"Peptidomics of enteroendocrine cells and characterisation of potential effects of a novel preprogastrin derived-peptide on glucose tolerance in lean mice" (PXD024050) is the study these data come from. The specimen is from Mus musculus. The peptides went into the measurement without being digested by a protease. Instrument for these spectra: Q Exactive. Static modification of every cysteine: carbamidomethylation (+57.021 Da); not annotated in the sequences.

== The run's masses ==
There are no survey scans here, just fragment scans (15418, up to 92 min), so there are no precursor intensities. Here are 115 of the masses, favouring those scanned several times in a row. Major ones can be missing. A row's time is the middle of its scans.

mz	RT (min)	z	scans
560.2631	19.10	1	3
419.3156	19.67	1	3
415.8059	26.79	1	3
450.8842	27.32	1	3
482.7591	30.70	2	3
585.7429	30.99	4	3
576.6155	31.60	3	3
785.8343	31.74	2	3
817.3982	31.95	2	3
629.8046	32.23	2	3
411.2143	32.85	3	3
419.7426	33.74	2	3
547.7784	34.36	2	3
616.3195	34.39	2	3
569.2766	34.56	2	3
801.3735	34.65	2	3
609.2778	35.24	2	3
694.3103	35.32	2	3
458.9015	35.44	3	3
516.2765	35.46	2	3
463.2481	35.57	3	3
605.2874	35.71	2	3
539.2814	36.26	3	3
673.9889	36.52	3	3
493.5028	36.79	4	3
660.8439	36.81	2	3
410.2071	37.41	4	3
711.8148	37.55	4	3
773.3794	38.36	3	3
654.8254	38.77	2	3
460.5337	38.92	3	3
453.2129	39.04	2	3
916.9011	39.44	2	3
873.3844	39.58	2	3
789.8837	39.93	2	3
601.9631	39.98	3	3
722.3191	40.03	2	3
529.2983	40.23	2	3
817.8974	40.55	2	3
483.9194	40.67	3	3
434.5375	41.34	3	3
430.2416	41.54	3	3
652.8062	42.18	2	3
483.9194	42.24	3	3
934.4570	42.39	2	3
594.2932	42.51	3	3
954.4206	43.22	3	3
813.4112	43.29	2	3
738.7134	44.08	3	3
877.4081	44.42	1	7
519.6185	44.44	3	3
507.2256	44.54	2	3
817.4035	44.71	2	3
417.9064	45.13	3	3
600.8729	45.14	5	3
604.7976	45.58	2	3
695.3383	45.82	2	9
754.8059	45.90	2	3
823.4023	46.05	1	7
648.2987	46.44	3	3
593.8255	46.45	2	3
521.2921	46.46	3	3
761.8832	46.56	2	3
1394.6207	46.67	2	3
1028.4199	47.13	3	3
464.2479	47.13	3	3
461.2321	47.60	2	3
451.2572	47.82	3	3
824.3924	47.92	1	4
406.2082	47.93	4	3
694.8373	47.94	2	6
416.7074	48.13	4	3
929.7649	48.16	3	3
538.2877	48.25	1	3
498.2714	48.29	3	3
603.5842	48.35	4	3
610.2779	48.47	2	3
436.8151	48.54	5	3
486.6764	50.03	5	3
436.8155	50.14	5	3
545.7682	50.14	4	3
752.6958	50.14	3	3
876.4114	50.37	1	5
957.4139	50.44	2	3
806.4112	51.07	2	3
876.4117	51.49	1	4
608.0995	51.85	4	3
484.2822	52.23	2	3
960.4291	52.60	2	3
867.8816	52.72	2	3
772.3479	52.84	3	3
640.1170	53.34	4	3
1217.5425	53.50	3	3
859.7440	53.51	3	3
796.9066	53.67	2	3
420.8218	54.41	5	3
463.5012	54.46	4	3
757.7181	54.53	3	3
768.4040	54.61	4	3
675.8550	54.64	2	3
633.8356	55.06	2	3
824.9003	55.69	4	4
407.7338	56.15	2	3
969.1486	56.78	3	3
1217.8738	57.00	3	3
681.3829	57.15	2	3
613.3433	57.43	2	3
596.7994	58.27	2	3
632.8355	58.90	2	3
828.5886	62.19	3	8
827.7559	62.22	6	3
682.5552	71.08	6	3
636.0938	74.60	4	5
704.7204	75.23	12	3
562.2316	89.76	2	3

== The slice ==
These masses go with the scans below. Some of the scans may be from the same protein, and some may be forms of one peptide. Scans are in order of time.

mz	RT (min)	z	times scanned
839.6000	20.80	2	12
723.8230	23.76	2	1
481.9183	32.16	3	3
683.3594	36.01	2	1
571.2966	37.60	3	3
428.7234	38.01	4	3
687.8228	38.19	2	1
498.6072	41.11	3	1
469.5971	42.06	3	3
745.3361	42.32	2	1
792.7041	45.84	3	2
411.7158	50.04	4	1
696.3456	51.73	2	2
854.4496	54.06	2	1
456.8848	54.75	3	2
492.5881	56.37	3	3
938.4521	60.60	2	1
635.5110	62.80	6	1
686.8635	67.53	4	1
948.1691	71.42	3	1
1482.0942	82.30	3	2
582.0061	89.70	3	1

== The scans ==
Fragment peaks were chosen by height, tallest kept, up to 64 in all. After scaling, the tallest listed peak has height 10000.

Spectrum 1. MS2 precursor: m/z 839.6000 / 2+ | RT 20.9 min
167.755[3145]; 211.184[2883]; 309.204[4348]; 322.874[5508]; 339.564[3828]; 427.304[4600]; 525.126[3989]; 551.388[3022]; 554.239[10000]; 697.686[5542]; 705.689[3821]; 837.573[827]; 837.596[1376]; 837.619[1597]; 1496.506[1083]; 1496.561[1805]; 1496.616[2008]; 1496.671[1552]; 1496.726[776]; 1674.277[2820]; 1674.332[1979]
Fragment annotation: nothing assigned
Assignment: unknown

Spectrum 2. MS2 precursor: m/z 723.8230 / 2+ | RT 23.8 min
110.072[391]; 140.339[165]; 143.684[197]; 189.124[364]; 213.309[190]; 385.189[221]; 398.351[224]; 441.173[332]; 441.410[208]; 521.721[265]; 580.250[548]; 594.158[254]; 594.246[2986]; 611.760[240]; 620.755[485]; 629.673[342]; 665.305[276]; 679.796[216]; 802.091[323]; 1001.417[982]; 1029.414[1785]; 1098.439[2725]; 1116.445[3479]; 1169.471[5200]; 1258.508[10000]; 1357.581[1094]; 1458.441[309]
Fragment annotation:
- y2 +VA, 189.124
- b4, 441.173
- b9, 1029.414
- b10 +S, 1116.445
- b11²⁺ +A, 594.246
- b12 +A, 1258.508
- b13 +V, 1357.581
- b10-H2O, 1098.439
- b11-H2O, 1169.471
- b12-H2O²⁺, 620.755
- a9, 1001.417
- immonium H, 110.072
Assignment: [+42.0106]-SSSHSRCGQSAAVA
Reliability: 0.90

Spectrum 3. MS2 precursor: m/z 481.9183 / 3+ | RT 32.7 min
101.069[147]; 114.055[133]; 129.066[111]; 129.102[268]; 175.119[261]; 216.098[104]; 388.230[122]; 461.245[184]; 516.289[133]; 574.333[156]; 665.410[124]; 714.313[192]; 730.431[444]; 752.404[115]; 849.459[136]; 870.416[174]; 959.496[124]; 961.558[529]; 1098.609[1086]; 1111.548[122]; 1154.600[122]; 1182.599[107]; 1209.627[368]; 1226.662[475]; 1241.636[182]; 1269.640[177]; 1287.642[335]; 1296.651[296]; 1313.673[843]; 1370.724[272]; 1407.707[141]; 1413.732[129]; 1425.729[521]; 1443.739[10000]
Fragment annotation:
- y1 +R, 175.119
- y4 +QAS, 461.245
- y5 +I, 574.333
- y6 +R, 730.431
- y8 +ND, 959.496
- b1 +[+42.0106]-A, 114.055
- b6, 714.313
- b7 +R, 870.416
- b9 +IQ, 1111.548
- b10 +A, 1182.599
- b11 +S, 1269.640
- y11-NH3, 1313.673
- a10, 1154.600
- a11, 1241.636
- parent, 1443.739
Assignment: [+42.0106]-ASQRNDRIQASR
Reliability: 0.99

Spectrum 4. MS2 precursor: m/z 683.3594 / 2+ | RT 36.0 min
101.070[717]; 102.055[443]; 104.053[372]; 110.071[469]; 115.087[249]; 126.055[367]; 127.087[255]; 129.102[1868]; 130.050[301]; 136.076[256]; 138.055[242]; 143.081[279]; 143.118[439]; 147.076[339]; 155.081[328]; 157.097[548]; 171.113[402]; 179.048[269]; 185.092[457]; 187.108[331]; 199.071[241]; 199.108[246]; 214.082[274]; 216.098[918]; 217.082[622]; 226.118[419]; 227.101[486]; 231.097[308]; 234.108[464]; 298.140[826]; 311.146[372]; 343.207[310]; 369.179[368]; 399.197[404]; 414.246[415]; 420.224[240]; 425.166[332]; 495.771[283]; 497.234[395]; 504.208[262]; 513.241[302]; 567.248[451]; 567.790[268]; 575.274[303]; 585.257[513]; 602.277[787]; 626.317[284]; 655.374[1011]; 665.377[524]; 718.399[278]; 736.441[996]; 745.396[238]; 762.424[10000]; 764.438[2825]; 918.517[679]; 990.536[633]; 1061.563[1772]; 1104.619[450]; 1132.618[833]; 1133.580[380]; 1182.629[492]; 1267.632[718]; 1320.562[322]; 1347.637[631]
Fragment annotation:
- y2 +QS, 234.108
- y6, 602.277
- b2 +VA, 171.113
- b4 +SR, 414.246
- b7 +PGP, 665.377
- b8 +V, 764.438
- b10 +PE, 990.536
- b10²⁺, 495.771
- b11 +A, 1061.563
- b12 +A, 1132.618
- y2-H2O, 216.098
- y2-NH3, 217.082
- y6-NH3, 585.257
- a2, 143.118
- a8, 736.441
- a12, 1104.619
- internal PEA, 298.140
- internal PEAA, 369.179
- internal PEAAQ, 497.234
- immonium Q, 101.070
- immonium E, 102.055
Assignment: VASRPGPVPEAAQS
Reliability: 0.99

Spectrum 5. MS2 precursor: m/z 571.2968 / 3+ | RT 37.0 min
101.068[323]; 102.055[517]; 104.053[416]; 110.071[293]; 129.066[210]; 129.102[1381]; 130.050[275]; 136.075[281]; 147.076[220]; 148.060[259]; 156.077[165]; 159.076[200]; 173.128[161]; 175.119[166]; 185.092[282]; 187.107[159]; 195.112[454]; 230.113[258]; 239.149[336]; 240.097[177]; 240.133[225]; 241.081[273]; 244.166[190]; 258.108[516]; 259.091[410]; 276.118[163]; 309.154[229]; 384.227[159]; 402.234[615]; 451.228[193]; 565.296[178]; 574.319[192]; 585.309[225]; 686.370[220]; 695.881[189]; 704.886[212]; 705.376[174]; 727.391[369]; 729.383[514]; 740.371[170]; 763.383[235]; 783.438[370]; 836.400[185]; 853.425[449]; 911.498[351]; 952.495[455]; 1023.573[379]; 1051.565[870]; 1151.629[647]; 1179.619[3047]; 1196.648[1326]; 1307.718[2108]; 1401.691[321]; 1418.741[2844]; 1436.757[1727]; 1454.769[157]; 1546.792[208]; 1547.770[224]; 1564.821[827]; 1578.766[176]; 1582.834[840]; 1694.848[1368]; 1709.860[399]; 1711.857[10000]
Fragment annotation:
- y1 +E, 148.060
- y2 +Q, 276.118
- b8, 853.425
- b9 +V, 952.495
- b10 +V, 1051.565
- b11 +Q, 1179.619
- b12 +K, 1307.718
- b13 +E, 1436.757
- b14 +Q, 1564.821
- y1-H2O, 130.050
- y2-H2O, 258.108
- y2-NH3, 259.091
- b8-NH3, 836.400
- b13-H2O, 1418.741
- b14-H2O, 1546.792
- a10, 1023.573
- a11, 1151.629
- parent-H2O³⁺, 565.296
- immonium E, 102.055
Assignment: GGARPREEVVQKEQE
Reliability: 0.99

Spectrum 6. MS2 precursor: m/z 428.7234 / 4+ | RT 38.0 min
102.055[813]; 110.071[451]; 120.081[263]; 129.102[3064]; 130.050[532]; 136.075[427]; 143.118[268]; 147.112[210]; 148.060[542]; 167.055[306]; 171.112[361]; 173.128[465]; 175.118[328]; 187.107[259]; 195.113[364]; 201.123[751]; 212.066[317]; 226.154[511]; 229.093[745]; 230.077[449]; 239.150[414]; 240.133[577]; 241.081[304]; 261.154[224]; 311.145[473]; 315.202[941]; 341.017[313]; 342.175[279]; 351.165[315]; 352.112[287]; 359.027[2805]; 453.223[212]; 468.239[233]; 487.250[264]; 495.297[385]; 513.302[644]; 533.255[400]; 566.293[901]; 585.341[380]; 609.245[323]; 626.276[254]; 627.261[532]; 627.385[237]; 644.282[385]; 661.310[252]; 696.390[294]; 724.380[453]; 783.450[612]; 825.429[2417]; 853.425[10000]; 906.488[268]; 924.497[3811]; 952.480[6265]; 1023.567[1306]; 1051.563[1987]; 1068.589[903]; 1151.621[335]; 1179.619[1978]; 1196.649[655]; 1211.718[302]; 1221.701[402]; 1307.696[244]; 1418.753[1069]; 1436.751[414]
Same neutral mass as scan 5, at another charge. Shared peaks include that scan's b8, b9, b10, b11, b12, b13 and y1.
Fragment annotation:
- y1 +E, 148.060
- y4 +KEQ, 533.255
- y5 +Q, 661.310
- b7, 724.380
- b8 +E, 853.425
- b9 +V, 952.480
- b10 +V, 1051.563
- b11 +Q, 1179.619
- b12 +K, 1307.696
- b13 +E, 1436.751
- y1-H2O, 130.050
- y5-NH3, 644.282
- b9-NH3²⁺, 468.239
- b13-H2O, 1418.753
- a7, 696.390
- a8, 825.429
- a9, 924.497
- a10, 1023.567
- a11, 1151.621
- immonium E, 102.055
Assignment: GGARPREEVVQKEQE
Reliability: 0.99

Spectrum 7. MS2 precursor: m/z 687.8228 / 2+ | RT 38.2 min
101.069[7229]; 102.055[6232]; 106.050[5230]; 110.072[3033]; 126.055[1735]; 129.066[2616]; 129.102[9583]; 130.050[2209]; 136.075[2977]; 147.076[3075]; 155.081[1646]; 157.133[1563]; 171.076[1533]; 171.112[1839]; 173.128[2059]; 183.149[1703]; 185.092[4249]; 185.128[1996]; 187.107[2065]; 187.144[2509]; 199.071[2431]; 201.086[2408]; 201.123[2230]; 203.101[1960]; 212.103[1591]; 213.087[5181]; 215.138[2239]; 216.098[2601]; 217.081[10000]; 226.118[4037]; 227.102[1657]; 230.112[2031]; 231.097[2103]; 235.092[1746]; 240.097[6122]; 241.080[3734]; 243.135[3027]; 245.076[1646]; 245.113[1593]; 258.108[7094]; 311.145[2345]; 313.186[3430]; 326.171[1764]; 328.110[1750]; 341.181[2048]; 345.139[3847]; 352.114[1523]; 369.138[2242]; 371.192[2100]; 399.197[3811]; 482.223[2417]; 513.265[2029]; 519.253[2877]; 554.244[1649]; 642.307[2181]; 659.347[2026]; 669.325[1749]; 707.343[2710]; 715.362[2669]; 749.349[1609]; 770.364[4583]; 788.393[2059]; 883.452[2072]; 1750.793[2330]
Fragment annotation:
- y1 +S, 106.050
- y2 +E, 235.092
- b2 +LA, 185.128
- b3 +Q, 313.186
- b5 +AE, 513.265
- b6 +E, 642.307
- b7 +Q, 770.364
- b8 +L, 883.452
- y2-H2O, 217.081
- y3-H2O, 345.139
- a2, 157.133
- internal EQL, 371.192
- immonium E, 102.055
Assignment: LAQAEEQLEQES
Reliability: 0.99

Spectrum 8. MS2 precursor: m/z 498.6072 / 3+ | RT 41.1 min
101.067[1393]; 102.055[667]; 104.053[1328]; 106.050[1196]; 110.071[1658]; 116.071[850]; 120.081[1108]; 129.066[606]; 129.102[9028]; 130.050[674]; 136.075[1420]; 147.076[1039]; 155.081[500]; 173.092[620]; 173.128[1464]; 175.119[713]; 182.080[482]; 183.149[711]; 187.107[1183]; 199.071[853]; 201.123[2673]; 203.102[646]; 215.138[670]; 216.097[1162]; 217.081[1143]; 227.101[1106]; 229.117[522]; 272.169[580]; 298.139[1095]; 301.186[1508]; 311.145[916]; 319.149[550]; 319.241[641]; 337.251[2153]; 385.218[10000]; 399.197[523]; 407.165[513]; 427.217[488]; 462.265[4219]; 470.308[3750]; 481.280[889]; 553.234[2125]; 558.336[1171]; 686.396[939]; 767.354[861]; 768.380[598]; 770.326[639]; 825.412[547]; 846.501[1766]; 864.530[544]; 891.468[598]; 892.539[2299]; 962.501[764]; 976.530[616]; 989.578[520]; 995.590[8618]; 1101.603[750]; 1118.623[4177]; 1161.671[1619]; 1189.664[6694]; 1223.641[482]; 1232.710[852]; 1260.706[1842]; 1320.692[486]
Compared with scan 4, this peptide measures about 128.10 Da heavier. Shifted by that mass: that scan's b8 to 892.539 (b9 here), b10 to 1118.623 (b11 here), b11 to 1189.664 (b12 here), b12 to 1260.706 (b13 here).
Fragment annotation:
- y1 +S, 106.050
- b9, 892.539
- b10 +P, 989.578
- b11 +E, 1118.623
- b12 +A, 1189.664
- b13 +A, 1260.706
- y2-H2O, 216.097
- y2-NH3, 217.081
- b11-NH3, 1101.603
- a12, 1161.671
- a13, 1232.710
- immonium E, 102.055
Assignment: KVASRPGPVPEAAQS
Reliability: 0.90

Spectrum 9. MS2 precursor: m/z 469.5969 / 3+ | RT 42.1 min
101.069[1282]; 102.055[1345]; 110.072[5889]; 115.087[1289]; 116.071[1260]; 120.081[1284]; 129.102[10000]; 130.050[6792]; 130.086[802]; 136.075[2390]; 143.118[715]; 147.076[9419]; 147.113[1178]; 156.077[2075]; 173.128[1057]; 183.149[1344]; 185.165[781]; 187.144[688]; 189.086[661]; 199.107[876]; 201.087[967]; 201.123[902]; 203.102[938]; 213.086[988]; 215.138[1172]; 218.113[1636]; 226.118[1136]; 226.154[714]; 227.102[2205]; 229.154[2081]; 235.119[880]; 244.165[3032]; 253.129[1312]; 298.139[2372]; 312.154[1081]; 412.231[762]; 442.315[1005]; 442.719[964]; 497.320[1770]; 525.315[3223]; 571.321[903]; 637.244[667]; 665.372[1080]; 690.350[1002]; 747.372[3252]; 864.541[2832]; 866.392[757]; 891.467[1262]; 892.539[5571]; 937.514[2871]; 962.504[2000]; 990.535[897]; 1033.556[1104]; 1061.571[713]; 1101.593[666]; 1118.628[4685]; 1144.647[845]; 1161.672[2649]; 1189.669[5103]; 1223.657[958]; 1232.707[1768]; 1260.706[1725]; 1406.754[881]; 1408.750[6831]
Compared with scan 8, the neutral mass is about 87.03 Da lighter. Shared peaks include that scan's b9, b11, b12 and b13.
Fragment annotation:
- y1 +Q, 147.076
- y2 +A, 218.113
- b9, 892.539
- b11 +PE, 1118.628
- b12 +A, 1189.669
- b13 +A, 1260.706
- y1-NH3, 130.050
- y2-NH3, 201.087
- b5-NH3, 525.315
- a9, 864.541
- a12, 1161.672
- a13, 1232.707
- internal PEA, 298.139
- internal ASRP, 412.231
- immonium E, 102.055
Assignment: KVASRPGPVPEAAQ
Reliability: 0.90

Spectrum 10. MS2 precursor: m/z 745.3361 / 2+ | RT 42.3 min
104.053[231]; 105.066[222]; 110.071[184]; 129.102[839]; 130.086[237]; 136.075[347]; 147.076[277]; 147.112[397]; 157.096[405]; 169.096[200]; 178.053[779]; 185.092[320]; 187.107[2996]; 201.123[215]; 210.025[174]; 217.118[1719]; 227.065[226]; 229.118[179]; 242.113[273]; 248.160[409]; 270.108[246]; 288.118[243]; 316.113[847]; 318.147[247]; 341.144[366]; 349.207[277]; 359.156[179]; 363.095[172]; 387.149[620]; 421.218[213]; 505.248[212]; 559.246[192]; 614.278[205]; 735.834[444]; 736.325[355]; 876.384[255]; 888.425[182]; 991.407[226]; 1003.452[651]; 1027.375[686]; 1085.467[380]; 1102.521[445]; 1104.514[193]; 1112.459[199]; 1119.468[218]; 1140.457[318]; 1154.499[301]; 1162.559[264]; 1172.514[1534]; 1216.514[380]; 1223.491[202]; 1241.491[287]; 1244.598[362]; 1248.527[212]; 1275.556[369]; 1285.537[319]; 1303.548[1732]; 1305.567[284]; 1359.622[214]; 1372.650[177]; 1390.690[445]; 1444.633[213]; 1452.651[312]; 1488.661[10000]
Fragment annotation:
- y2 +PA, 187.107
- y3 +M, 318.147
- y8, 876.384
- y9 +D, 991.407
- y13, 1305.567
- b2 +SP, 185.092
- b3 +G, 242.113
- b7, 614.278
- b12, 1172.514
- b13 +M, 1303.548
- y2-H2O, 169.096
- b12-H2O, 1154.499
- b13-H2O, 1285.537
- a2, 157.096
- a13, 1275.556
- parent-H2O²⁺, 736.325
- internal DAE, 316.113
- immonium M, 104.053
Assignment: SPGGSIDSRDAEMPA
Reliability: 0.99

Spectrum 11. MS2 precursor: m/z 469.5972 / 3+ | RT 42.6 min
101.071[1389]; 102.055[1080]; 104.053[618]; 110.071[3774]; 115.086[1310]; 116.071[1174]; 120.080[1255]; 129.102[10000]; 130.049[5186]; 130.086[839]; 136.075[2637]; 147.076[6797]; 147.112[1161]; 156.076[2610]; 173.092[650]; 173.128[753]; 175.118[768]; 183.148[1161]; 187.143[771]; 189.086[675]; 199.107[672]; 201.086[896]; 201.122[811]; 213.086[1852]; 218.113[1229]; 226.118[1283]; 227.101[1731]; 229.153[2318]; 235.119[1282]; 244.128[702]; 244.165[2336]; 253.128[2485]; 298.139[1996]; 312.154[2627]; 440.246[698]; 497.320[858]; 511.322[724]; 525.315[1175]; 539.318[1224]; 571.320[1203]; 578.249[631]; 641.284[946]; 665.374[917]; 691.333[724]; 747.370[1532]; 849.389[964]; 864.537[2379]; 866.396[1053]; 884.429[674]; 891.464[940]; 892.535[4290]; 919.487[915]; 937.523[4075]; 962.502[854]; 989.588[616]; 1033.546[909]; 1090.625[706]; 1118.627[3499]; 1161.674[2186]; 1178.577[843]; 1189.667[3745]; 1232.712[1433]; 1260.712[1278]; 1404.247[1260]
Same precursor as scan 9. Recurring here: scan 9's b9, b11, b12, b13, y1 and y2.
Fragment annotation:
- y1 +Q, 147.076
- y2 +A, 218.113
- b9, 892.535
- b10 +P, 989.588
- b11 +E, 1118.627
- b12 +A, 1189.667
- b13 +A, 1260.712
- y1-NH3, 130.049
- y2-NH3, 201.086
- b5-NH3, 525.315
- a9, 864.537
- a12, 1161.674
- a13, 1232.712
- internal PEA, 298.139
- immonium Q, 101.071
- immonium E, 102.055
Assignment: KVASRPGPVPEAAQ
Reliability: 0.90

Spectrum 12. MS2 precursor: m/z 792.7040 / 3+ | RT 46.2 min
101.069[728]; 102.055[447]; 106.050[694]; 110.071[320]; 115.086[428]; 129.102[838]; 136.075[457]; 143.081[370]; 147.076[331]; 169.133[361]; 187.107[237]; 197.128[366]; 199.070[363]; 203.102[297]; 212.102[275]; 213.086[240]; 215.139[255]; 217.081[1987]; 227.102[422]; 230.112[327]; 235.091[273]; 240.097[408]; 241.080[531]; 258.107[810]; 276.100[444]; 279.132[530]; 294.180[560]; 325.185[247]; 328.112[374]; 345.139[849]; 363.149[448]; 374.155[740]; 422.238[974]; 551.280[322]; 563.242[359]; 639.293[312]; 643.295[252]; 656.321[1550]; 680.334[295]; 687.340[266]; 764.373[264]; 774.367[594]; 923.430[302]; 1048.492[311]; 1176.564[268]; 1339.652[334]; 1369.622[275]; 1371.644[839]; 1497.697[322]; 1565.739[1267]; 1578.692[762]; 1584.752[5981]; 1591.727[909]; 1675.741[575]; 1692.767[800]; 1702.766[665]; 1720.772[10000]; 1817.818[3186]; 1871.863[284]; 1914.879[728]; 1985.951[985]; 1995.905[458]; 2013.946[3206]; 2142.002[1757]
Fragment annotation:
- y1 +S, 106.050
- y2 +E, 235.091
- y3 +Q, 363.149
- y6 +PPV, 656.321
- b2 +AA, 143.081
- b14, 1371.644
- b16 +GY, 1591.727
- b17 +E, 1720.772
- b18 +P, 1817.818
- b19 +P, 1914.879
- b20 +V, 2013.946
- b21 +Q, 2142.002
- y2-H2O, 217.081
- y3-H2O, 345.139
- y6-NH3, 639.293
- b17-H2O, 1702.766
- a2, 115.086
- a17, 1692.767
- a20, 1985.951
- internal PV-CO, 169.133
- internal PV, 197.128
- internal TGA-H2O, 212.102
- internal EP, 227.102
- internal TGA, 230.112
- internal QE-H2O, 240.097
- internal QE, 258.107
- internal PPV, 294.180
- internal PVQ, 325.185
- internal PPVQ, 422.238
- internal PPVQE, 551.280
- immonium Q, 101.069
- immonium E, 102.055
- immonium Y, 136.075
Assignment: AAGDETGAKVERADGYEPPVQES
Reliability: 0.85

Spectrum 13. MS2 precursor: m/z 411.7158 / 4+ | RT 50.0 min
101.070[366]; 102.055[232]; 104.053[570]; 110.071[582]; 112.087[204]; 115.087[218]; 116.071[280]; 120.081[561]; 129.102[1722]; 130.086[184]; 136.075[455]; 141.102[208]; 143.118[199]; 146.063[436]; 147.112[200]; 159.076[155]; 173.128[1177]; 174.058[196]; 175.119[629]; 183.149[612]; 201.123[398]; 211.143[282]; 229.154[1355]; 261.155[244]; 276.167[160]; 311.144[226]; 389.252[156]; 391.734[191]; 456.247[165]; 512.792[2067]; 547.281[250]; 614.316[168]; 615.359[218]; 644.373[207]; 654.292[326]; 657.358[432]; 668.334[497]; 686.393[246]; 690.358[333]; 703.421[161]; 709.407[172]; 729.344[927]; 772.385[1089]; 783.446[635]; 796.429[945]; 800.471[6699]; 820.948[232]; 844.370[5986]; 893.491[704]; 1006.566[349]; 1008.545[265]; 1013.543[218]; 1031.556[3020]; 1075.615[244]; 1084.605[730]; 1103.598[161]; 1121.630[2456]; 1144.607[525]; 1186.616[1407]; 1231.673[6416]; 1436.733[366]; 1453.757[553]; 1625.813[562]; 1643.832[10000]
Fragment annotation:
- y1 +R, 175.119
- y2 +T, 276.167
- y3 +L, 389.252
- y6 +ASR, 703.421
- y7 +P, 800.471
- y10 +RDD, 1186.616
- b1 +[+42.0106]-M, 174.058
- b4 +QRR, 614.316
- b5 +D, 729.344
- b6 +D, 844.370
- y5-NH3, 615.359
- y6-NH3, 686.393
- y7-NH3, 783.446
- y7-H2O²⁺, 391.734
- y12-NH3, 1453.757
- a1, 146.063
- parent, 1643.832
- immonium Q, 101.070
- immonium M, 104.053
- immonium R-NH3, 112.087
Assignment: [+42.0106]-MQRRDDPASRLTR
Reliability: 0.99

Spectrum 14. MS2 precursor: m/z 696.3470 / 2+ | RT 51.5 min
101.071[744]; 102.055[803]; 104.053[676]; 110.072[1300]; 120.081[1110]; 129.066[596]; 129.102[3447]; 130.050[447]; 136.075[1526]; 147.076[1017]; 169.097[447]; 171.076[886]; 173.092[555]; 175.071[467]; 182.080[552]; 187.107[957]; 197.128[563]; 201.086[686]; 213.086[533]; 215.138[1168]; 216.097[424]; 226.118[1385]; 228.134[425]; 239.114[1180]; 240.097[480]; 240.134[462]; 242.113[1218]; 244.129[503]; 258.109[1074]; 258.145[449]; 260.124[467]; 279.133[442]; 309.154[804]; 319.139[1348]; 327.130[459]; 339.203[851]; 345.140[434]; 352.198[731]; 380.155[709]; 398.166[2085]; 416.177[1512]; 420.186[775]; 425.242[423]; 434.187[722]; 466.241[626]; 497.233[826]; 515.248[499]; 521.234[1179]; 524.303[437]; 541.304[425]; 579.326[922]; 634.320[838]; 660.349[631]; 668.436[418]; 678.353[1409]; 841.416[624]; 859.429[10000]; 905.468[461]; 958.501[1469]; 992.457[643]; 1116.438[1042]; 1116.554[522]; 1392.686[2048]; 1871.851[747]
Fragment annotation:
- y1 +Y, 182.080
- y2 +H, 319.139
- y3 +T, 420.186
- y4 +T, 521.234
- y5 +I, 634.320
- y7 +PQ, 859.429
- y8 +V, 958.501
- b2 +SS, 175.071
- b5 +TSA, 434.187
- y7-H2O, 841.416
- b3-H2O, 258.109
- b4-H2O, 345.140
- b5-H2O, 416.177
- b6-H2O, 515.248
- a2, 147.076
- internal VP, 197.128
- internal IT, 215.138
- internal PQ, 226.118
- internal TH, 239.114
- internal SAV-H2O, 240.134
- internal TSA-H2O, 242.113
- internal SAV, 258.145
- internal TSA, 260.124
- internal PQI, 339.203
- internal PQITTH, 678.353
- immonium Q, 101.071
- immonium H, 110.072
- immonium Y, 136.075
Assignment: SSTSAVPQITTHY
Reliability: 0.99

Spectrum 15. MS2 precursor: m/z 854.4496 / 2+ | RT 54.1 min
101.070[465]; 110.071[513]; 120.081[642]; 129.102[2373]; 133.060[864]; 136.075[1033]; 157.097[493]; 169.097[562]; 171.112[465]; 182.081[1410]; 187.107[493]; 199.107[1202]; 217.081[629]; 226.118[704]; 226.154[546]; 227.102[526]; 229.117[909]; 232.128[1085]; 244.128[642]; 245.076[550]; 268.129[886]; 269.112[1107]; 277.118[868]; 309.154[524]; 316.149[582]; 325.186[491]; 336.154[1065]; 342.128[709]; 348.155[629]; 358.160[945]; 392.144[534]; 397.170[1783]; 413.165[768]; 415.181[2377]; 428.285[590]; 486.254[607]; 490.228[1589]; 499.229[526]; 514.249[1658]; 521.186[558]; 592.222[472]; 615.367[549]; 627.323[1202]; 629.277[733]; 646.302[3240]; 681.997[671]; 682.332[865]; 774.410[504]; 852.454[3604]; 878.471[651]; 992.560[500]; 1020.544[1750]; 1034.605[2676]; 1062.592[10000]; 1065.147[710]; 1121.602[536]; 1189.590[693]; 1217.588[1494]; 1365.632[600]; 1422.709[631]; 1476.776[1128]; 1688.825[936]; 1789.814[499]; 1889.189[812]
Fragment annotation:
- y1 +N, 133.060
- y2 +V, 232.128
- y6, 646.302
- y13, 1422.709
- b8, 852.454
- b10 +PI, 1062.592
- b14, 1476.776
- y6-NH3, 629.277
- internal SEV, 316.149
- internal PTSE, 415.181
- internal PTSEV, 514.249
Assignment: LATPRPTDPIPTSEVN
Reliability: 0.90
Another precursor seems to contribute: GVSVSSTRFVTSSSGSY [z=2] - b2 157.097, y1 182.081, b3 244.128, y2 269.112, y4 413.165, b8 774.410, b10 1020.544, y13 1365.632

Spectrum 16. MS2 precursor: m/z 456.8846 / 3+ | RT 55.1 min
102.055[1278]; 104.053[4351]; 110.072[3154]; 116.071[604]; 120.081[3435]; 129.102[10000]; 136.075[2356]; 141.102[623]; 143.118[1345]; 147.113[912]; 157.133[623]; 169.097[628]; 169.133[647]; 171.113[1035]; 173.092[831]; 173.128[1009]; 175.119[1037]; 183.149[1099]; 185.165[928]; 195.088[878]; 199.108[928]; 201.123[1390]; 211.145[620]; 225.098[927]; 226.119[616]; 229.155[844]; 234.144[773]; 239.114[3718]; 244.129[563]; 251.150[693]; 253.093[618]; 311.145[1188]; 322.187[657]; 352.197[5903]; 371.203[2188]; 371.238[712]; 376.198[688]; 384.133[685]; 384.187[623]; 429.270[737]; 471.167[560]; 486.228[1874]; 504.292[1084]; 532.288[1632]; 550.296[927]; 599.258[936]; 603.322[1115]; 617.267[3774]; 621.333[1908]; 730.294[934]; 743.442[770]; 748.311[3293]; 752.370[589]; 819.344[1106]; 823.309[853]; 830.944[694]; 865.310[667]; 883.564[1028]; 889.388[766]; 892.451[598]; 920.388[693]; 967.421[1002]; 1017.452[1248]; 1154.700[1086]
Fragment annotation:
- y1 +K, 147.113
- y2 +S, 234.144
- y3 +H, 371.203
- y4 +D, 486.228
- y5 +M, 617.267
- y6 +M, 748.311
- y7 +A, 819.344
- y8 +T, 920.388
- y9 +P, 1017.452
- b2 +TH, 239.114
- b3 +L, 352.197
- b5 +PT, 550.296
- b6 +A, 621.333
- b7 +M, 752.370
- y1-H2O, 129.102
- y5-H2O, 599.258
- y6-H2O, 730.294
- b5-H2O, 532.288
- b6-H2O, 603.322
- internal PT-CO, 171.113
- internal TA, 173.092
- internal LP-CO, 183.149
- internal PT, 199.108
- internal LP, 211.145
- internal HS, 225.098
- internal HL, 251.150
- internal DH, 253.093
- internal MDH, 384.133
- internal MDHS, 471.167
- immonium M, 104.053
- immonium H, 110.072
Assignment: THLPTAMMDHSK
Reliability: 0.99

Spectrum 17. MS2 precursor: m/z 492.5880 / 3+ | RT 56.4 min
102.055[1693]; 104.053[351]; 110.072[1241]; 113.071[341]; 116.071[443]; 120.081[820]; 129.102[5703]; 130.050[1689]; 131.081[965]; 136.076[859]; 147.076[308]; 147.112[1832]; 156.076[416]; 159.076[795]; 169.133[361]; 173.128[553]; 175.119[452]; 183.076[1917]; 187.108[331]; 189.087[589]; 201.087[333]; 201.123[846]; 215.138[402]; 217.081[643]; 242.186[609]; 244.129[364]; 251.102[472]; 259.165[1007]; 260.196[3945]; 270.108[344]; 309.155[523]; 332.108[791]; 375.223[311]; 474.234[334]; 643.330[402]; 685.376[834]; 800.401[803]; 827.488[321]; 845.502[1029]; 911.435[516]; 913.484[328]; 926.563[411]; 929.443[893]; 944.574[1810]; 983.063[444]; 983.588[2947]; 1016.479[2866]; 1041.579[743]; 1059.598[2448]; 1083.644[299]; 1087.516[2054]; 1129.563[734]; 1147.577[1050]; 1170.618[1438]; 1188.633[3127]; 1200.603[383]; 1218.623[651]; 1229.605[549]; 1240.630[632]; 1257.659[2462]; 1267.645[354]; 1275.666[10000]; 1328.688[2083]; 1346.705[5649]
Fragment annotation:
- y1 +K, 147.112
- y2 +L, 260.196
- y3 +D, 375.223
- y6 +WRK, 845.502
- y7 +V, 944.574
- y8 +D, 1059.598
- y9 +E, 1188.633
- y10 +S, 1275.666
- y11 +A, 1346.705
- b1 +[+42.0106]-S, 130.050
- b2 +A, 201.087
- y1-H2O, 129.102
- y2-H2O, 242.186
- y6-H2O, 827.488
- y7-H2O, 926.563
- y8-H2O, 1041.579
- y9-H2O, 1170.618
- y10-H2O, 1257.659
- y11-H2O, 1328.688
- b2-H2O, 183.076
- b3-H2O, 270.108
- a1, 102.055
- internal AS-CO, 131.081
- internal AS, 159.076
- internal SE-CO, 189.087
- internal SE, 217.081
- internal KD, 244.129
- internal SED, 332.108
Assignment: [+42.0106]-SASEDVWRKDLK
Reliability: 0.99

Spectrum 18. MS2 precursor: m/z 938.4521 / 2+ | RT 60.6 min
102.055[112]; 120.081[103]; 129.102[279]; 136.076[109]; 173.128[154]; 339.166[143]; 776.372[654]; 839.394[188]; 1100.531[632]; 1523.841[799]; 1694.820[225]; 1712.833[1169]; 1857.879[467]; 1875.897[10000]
Fragment annotation:
- y5, 776.372
- b10, 1100.531
- b14, 1694.820
- b14-NH3²⁺, 839.394
- a1, 102.055
- parent, 1875.897
- immonium F, 120.081
- immonium Y, 136.076
Assignment: [+42.0106]-SVNVNRSVSDQFYRY
Reliability: 0.60

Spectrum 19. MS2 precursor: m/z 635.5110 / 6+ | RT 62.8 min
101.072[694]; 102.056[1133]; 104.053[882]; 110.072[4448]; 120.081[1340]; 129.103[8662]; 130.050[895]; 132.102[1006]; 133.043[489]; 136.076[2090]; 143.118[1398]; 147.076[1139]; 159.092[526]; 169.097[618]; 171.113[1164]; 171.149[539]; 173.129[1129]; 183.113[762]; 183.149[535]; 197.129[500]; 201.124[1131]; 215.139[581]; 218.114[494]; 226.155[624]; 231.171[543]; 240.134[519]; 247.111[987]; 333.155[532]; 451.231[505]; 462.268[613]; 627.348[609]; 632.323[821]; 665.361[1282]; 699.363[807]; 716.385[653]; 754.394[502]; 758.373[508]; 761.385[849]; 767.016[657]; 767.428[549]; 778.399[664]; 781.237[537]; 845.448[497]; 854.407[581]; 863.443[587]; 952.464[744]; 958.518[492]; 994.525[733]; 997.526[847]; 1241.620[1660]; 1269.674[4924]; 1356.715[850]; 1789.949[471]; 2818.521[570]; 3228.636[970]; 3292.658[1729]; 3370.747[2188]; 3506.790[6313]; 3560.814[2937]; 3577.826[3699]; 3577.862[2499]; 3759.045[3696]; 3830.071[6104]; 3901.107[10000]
Fragment annotation: nothing assigned
Assignment: no confident match

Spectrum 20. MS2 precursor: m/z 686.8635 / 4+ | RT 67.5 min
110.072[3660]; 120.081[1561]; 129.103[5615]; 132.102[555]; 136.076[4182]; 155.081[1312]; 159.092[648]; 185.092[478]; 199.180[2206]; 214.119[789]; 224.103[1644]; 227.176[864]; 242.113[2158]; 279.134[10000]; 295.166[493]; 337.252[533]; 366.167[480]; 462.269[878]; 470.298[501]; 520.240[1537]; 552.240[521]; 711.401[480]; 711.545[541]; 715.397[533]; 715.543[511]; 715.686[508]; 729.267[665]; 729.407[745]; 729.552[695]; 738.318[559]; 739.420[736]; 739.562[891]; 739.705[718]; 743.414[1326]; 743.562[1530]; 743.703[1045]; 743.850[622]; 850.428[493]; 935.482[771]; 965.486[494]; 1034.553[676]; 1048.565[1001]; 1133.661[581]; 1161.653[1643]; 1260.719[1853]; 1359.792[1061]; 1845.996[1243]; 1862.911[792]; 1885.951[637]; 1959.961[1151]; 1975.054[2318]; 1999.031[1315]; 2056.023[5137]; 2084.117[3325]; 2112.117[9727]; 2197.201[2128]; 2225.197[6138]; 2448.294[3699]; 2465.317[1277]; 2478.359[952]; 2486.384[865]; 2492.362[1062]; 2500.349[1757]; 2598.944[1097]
Fragment annotation:
- y2 +PY, 279.134
- y3 +S, 366.167
- y5 +PG, 520.240
- b2 +LL, 227.176
- b4 +KD, 470.298
- b9, 1048.565
- b10 +L, 1161.653
- b11 +V, 1260.719
- b12 +V, 1359.792
- b16, 1845.996
- b17 +E, 1975.054
- b18 +H, 2112.117
- b19 +I, 2225.197
- b22-H2O, 2448.294
- a2, 199.180
- a10, 1133.661
- a18, 2084.117
- a19, 2197.201
- internal PG, 155.081
- internal SP, 185.092
- internal PGS-H2O, 224.103
- internal PGS, 242.113
- immonium H, 110.072
- immonium Y, 136.076
- immonium W, 159.092
Assignment: LLKDKGEYTLVVKWGDEHIPGSPY
Reliability: 0.99

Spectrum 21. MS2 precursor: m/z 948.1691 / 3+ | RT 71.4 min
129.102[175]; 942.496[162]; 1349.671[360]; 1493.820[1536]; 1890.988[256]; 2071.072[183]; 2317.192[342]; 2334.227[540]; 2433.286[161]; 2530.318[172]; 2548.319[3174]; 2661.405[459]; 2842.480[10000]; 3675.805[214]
Fragment annotation:
- y12, 1349.671
- b12, 1493.820
- b20, 2334.227
- b21 +V, 2433.286
- b22 +D, 2548.319
- b23 +L, 2661.405
- b16-NH3, 1890.988
- b20-NH3, 2317.192
- b22-H2O, 2530.318
- parent-NH3³⁺, 942.496
- parent, 2842.480
Assignment: [+42.0106]-SILRIHAREIFDSRGNPTVEVDLY
Reliability: 0.60

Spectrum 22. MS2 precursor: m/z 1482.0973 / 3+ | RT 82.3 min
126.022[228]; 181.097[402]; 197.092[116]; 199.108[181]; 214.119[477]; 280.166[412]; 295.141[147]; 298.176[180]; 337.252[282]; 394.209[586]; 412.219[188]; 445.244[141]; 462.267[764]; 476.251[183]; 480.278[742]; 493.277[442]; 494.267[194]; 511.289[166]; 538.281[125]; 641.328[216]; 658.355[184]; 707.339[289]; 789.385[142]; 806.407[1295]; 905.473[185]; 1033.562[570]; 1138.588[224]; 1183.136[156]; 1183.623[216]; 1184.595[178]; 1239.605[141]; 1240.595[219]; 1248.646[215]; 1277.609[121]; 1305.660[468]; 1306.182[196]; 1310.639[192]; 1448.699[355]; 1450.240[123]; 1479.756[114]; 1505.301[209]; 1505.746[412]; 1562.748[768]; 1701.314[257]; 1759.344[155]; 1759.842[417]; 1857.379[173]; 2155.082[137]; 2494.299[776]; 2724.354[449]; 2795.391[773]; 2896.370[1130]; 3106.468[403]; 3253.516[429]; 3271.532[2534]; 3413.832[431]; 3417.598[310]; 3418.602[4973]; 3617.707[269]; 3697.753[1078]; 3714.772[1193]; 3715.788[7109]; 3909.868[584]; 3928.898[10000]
Fragment annotation: nothing assigned
Assignment: no peptide assigned

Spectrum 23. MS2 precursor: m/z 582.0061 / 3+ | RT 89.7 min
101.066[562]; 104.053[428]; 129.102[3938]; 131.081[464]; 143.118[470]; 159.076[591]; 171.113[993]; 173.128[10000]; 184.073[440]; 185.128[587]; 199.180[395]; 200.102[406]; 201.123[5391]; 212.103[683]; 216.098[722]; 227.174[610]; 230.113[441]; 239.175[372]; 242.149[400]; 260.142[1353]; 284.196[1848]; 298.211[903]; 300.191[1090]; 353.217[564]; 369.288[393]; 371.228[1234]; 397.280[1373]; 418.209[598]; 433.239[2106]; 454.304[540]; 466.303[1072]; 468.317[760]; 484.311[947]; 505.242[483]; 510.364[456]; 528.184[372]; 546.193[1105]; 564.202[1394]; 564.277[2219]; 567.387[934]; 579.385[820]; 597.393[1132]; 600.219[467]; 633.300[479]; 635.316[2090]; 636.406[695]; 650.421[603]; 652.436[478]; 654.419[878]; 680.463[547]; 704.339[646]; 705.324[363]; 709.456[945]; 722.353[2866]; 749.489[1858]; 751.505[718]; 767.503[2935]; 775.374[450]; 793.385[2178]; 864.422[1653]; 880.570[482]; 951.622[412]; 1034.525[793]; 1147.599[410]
Fragment annotation:
- y4, 433.239
- y5 +M, 564.277
- y6 +A, 635.316
- y7 +S, 722.353
- y8 +A, 793.385
- y9 +A, 864.422
- y11 +GL, 1034.525
- y12 +L, 1147.599
- b2 +TV, 201.123
- b3 +V, 300.191
- b4 +A, 371.228
- b5 +I, 484.311
- b6 +L, 597.393
- b8 +LG, 767.503
- b10 +LA, 951.622
- y2-H2O, 200.102
- y7-H2O, 704.339
- y7-NH3, 705.324
- y8-H2O, 775.374
- b4-H2O, 353.217
- b5-H2O, 466.303
- b6-H2O, 579.385
- b8-H2O, 749.489
- a2, 173.128
- internal AS-CO, 131.081
- internal VA-CO, 143.118
- internal AS, 159.076
- internal VA, 171.113
- internal AI, 185.128
- internal IL-CO, 199.180
- internal AAS-H2O, 212.103
- internal SQ, 216.098
- internal IL, 227.174
- internal AAS, 230.113
- internal GLA, 242.149
- internal MK, 260.142
- internal VAI, 284.196
- internal AIL, 298.211
- internal VAIL, 397.280
- internal SAMK, 418.209
- immonium M, 104.053
Assignment: TVVAILLGLAASAMKSQA
Reliability: 0.99

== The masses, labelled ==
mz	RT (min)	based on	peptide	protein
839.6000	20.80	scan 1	unknown	-
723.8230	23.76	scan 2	[+42.0106]-SSSHSRCGQSAAVA	Flna
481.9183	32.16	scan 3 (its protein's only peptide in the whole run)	[+42.0106]-ASQRNDRIQASR	Gpt (rests on one peptide)
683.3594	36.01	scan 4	VASRPGPVPEAAQS	Myh14
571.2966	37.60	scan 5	GGARPREEVVQKEQE	Eif4h
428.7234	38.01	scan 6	GGARPREEVVQKEQE	Eif4h
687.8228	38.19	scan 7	LAQAEEQLEQES	Myh14
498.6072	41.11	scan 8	KVASRPGPVPEAAQS	Myh14
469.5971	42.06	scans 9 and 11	KVASRPGPVPEAAQ	Myh14
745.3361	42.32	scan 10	SPGGSIDSRDAEMPA	Flna
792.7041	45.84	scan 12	AAGDETGAKVERADGYEPPVQES	Rps3a
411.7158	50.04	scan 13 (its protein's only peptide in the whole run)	[+42.0106]-MQRRDDPASRLTR	Khdrbs1 (rests on one peptide)
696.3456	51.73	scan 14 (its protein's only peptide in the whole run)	SSTSAVPQITTHY	Etfdh (rests on one peptide)
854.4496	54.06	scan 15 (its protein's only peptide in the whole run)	LATPRPTDPIPTSEVN	Gbf1 (rests on one peptide)
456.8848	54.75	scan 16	THLPTAMMDHSK	Sult1b1
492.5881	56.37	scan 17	[+42.0106]-SASEDVWRKDLK	Sult1b1
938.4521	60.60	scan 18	[+42.0106]-SVNVNRSVSDQFYRY (uncertain)	Eif5, if the peptide is right
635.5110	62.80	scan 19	unknown	-
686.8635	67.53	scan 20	LLKDKGEYTLVVKWGDEHIPGSPY	Flna
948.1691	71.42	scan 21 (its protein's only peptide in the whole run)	[+42.0106]-SILRIHAREIFDSRGNPTVEVDLY (uncertain)	Eno1, if the peptide is right (rests on one peptide)
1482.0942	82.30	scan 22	unknown	-
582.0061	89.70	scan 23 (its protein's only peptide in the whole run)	TVVAILLGLAASAMKSQA	Higd2a (rests on one peptide)

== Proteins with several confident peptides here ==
- Scans 2, 10 and 20: 3 peptides of Filamin-A (Flna, Q8BTM8). These scans cover residues 2-30 and 2619-2642 of its 2647 residues.
- Scans 4, 7, 8, 9 and 11: 4 peptides of Myosin-14 (Myh14, Q6URW6). These scans cover residues 12-26 and 1844-1855 of its 2000 residues.
- Scans 16 and 17: 2 peptides of Sulfotransferase 1B1 (Sult1b1, Q9QWG7). These scans cover residues 2-13 and 242-253 of its 299 residues.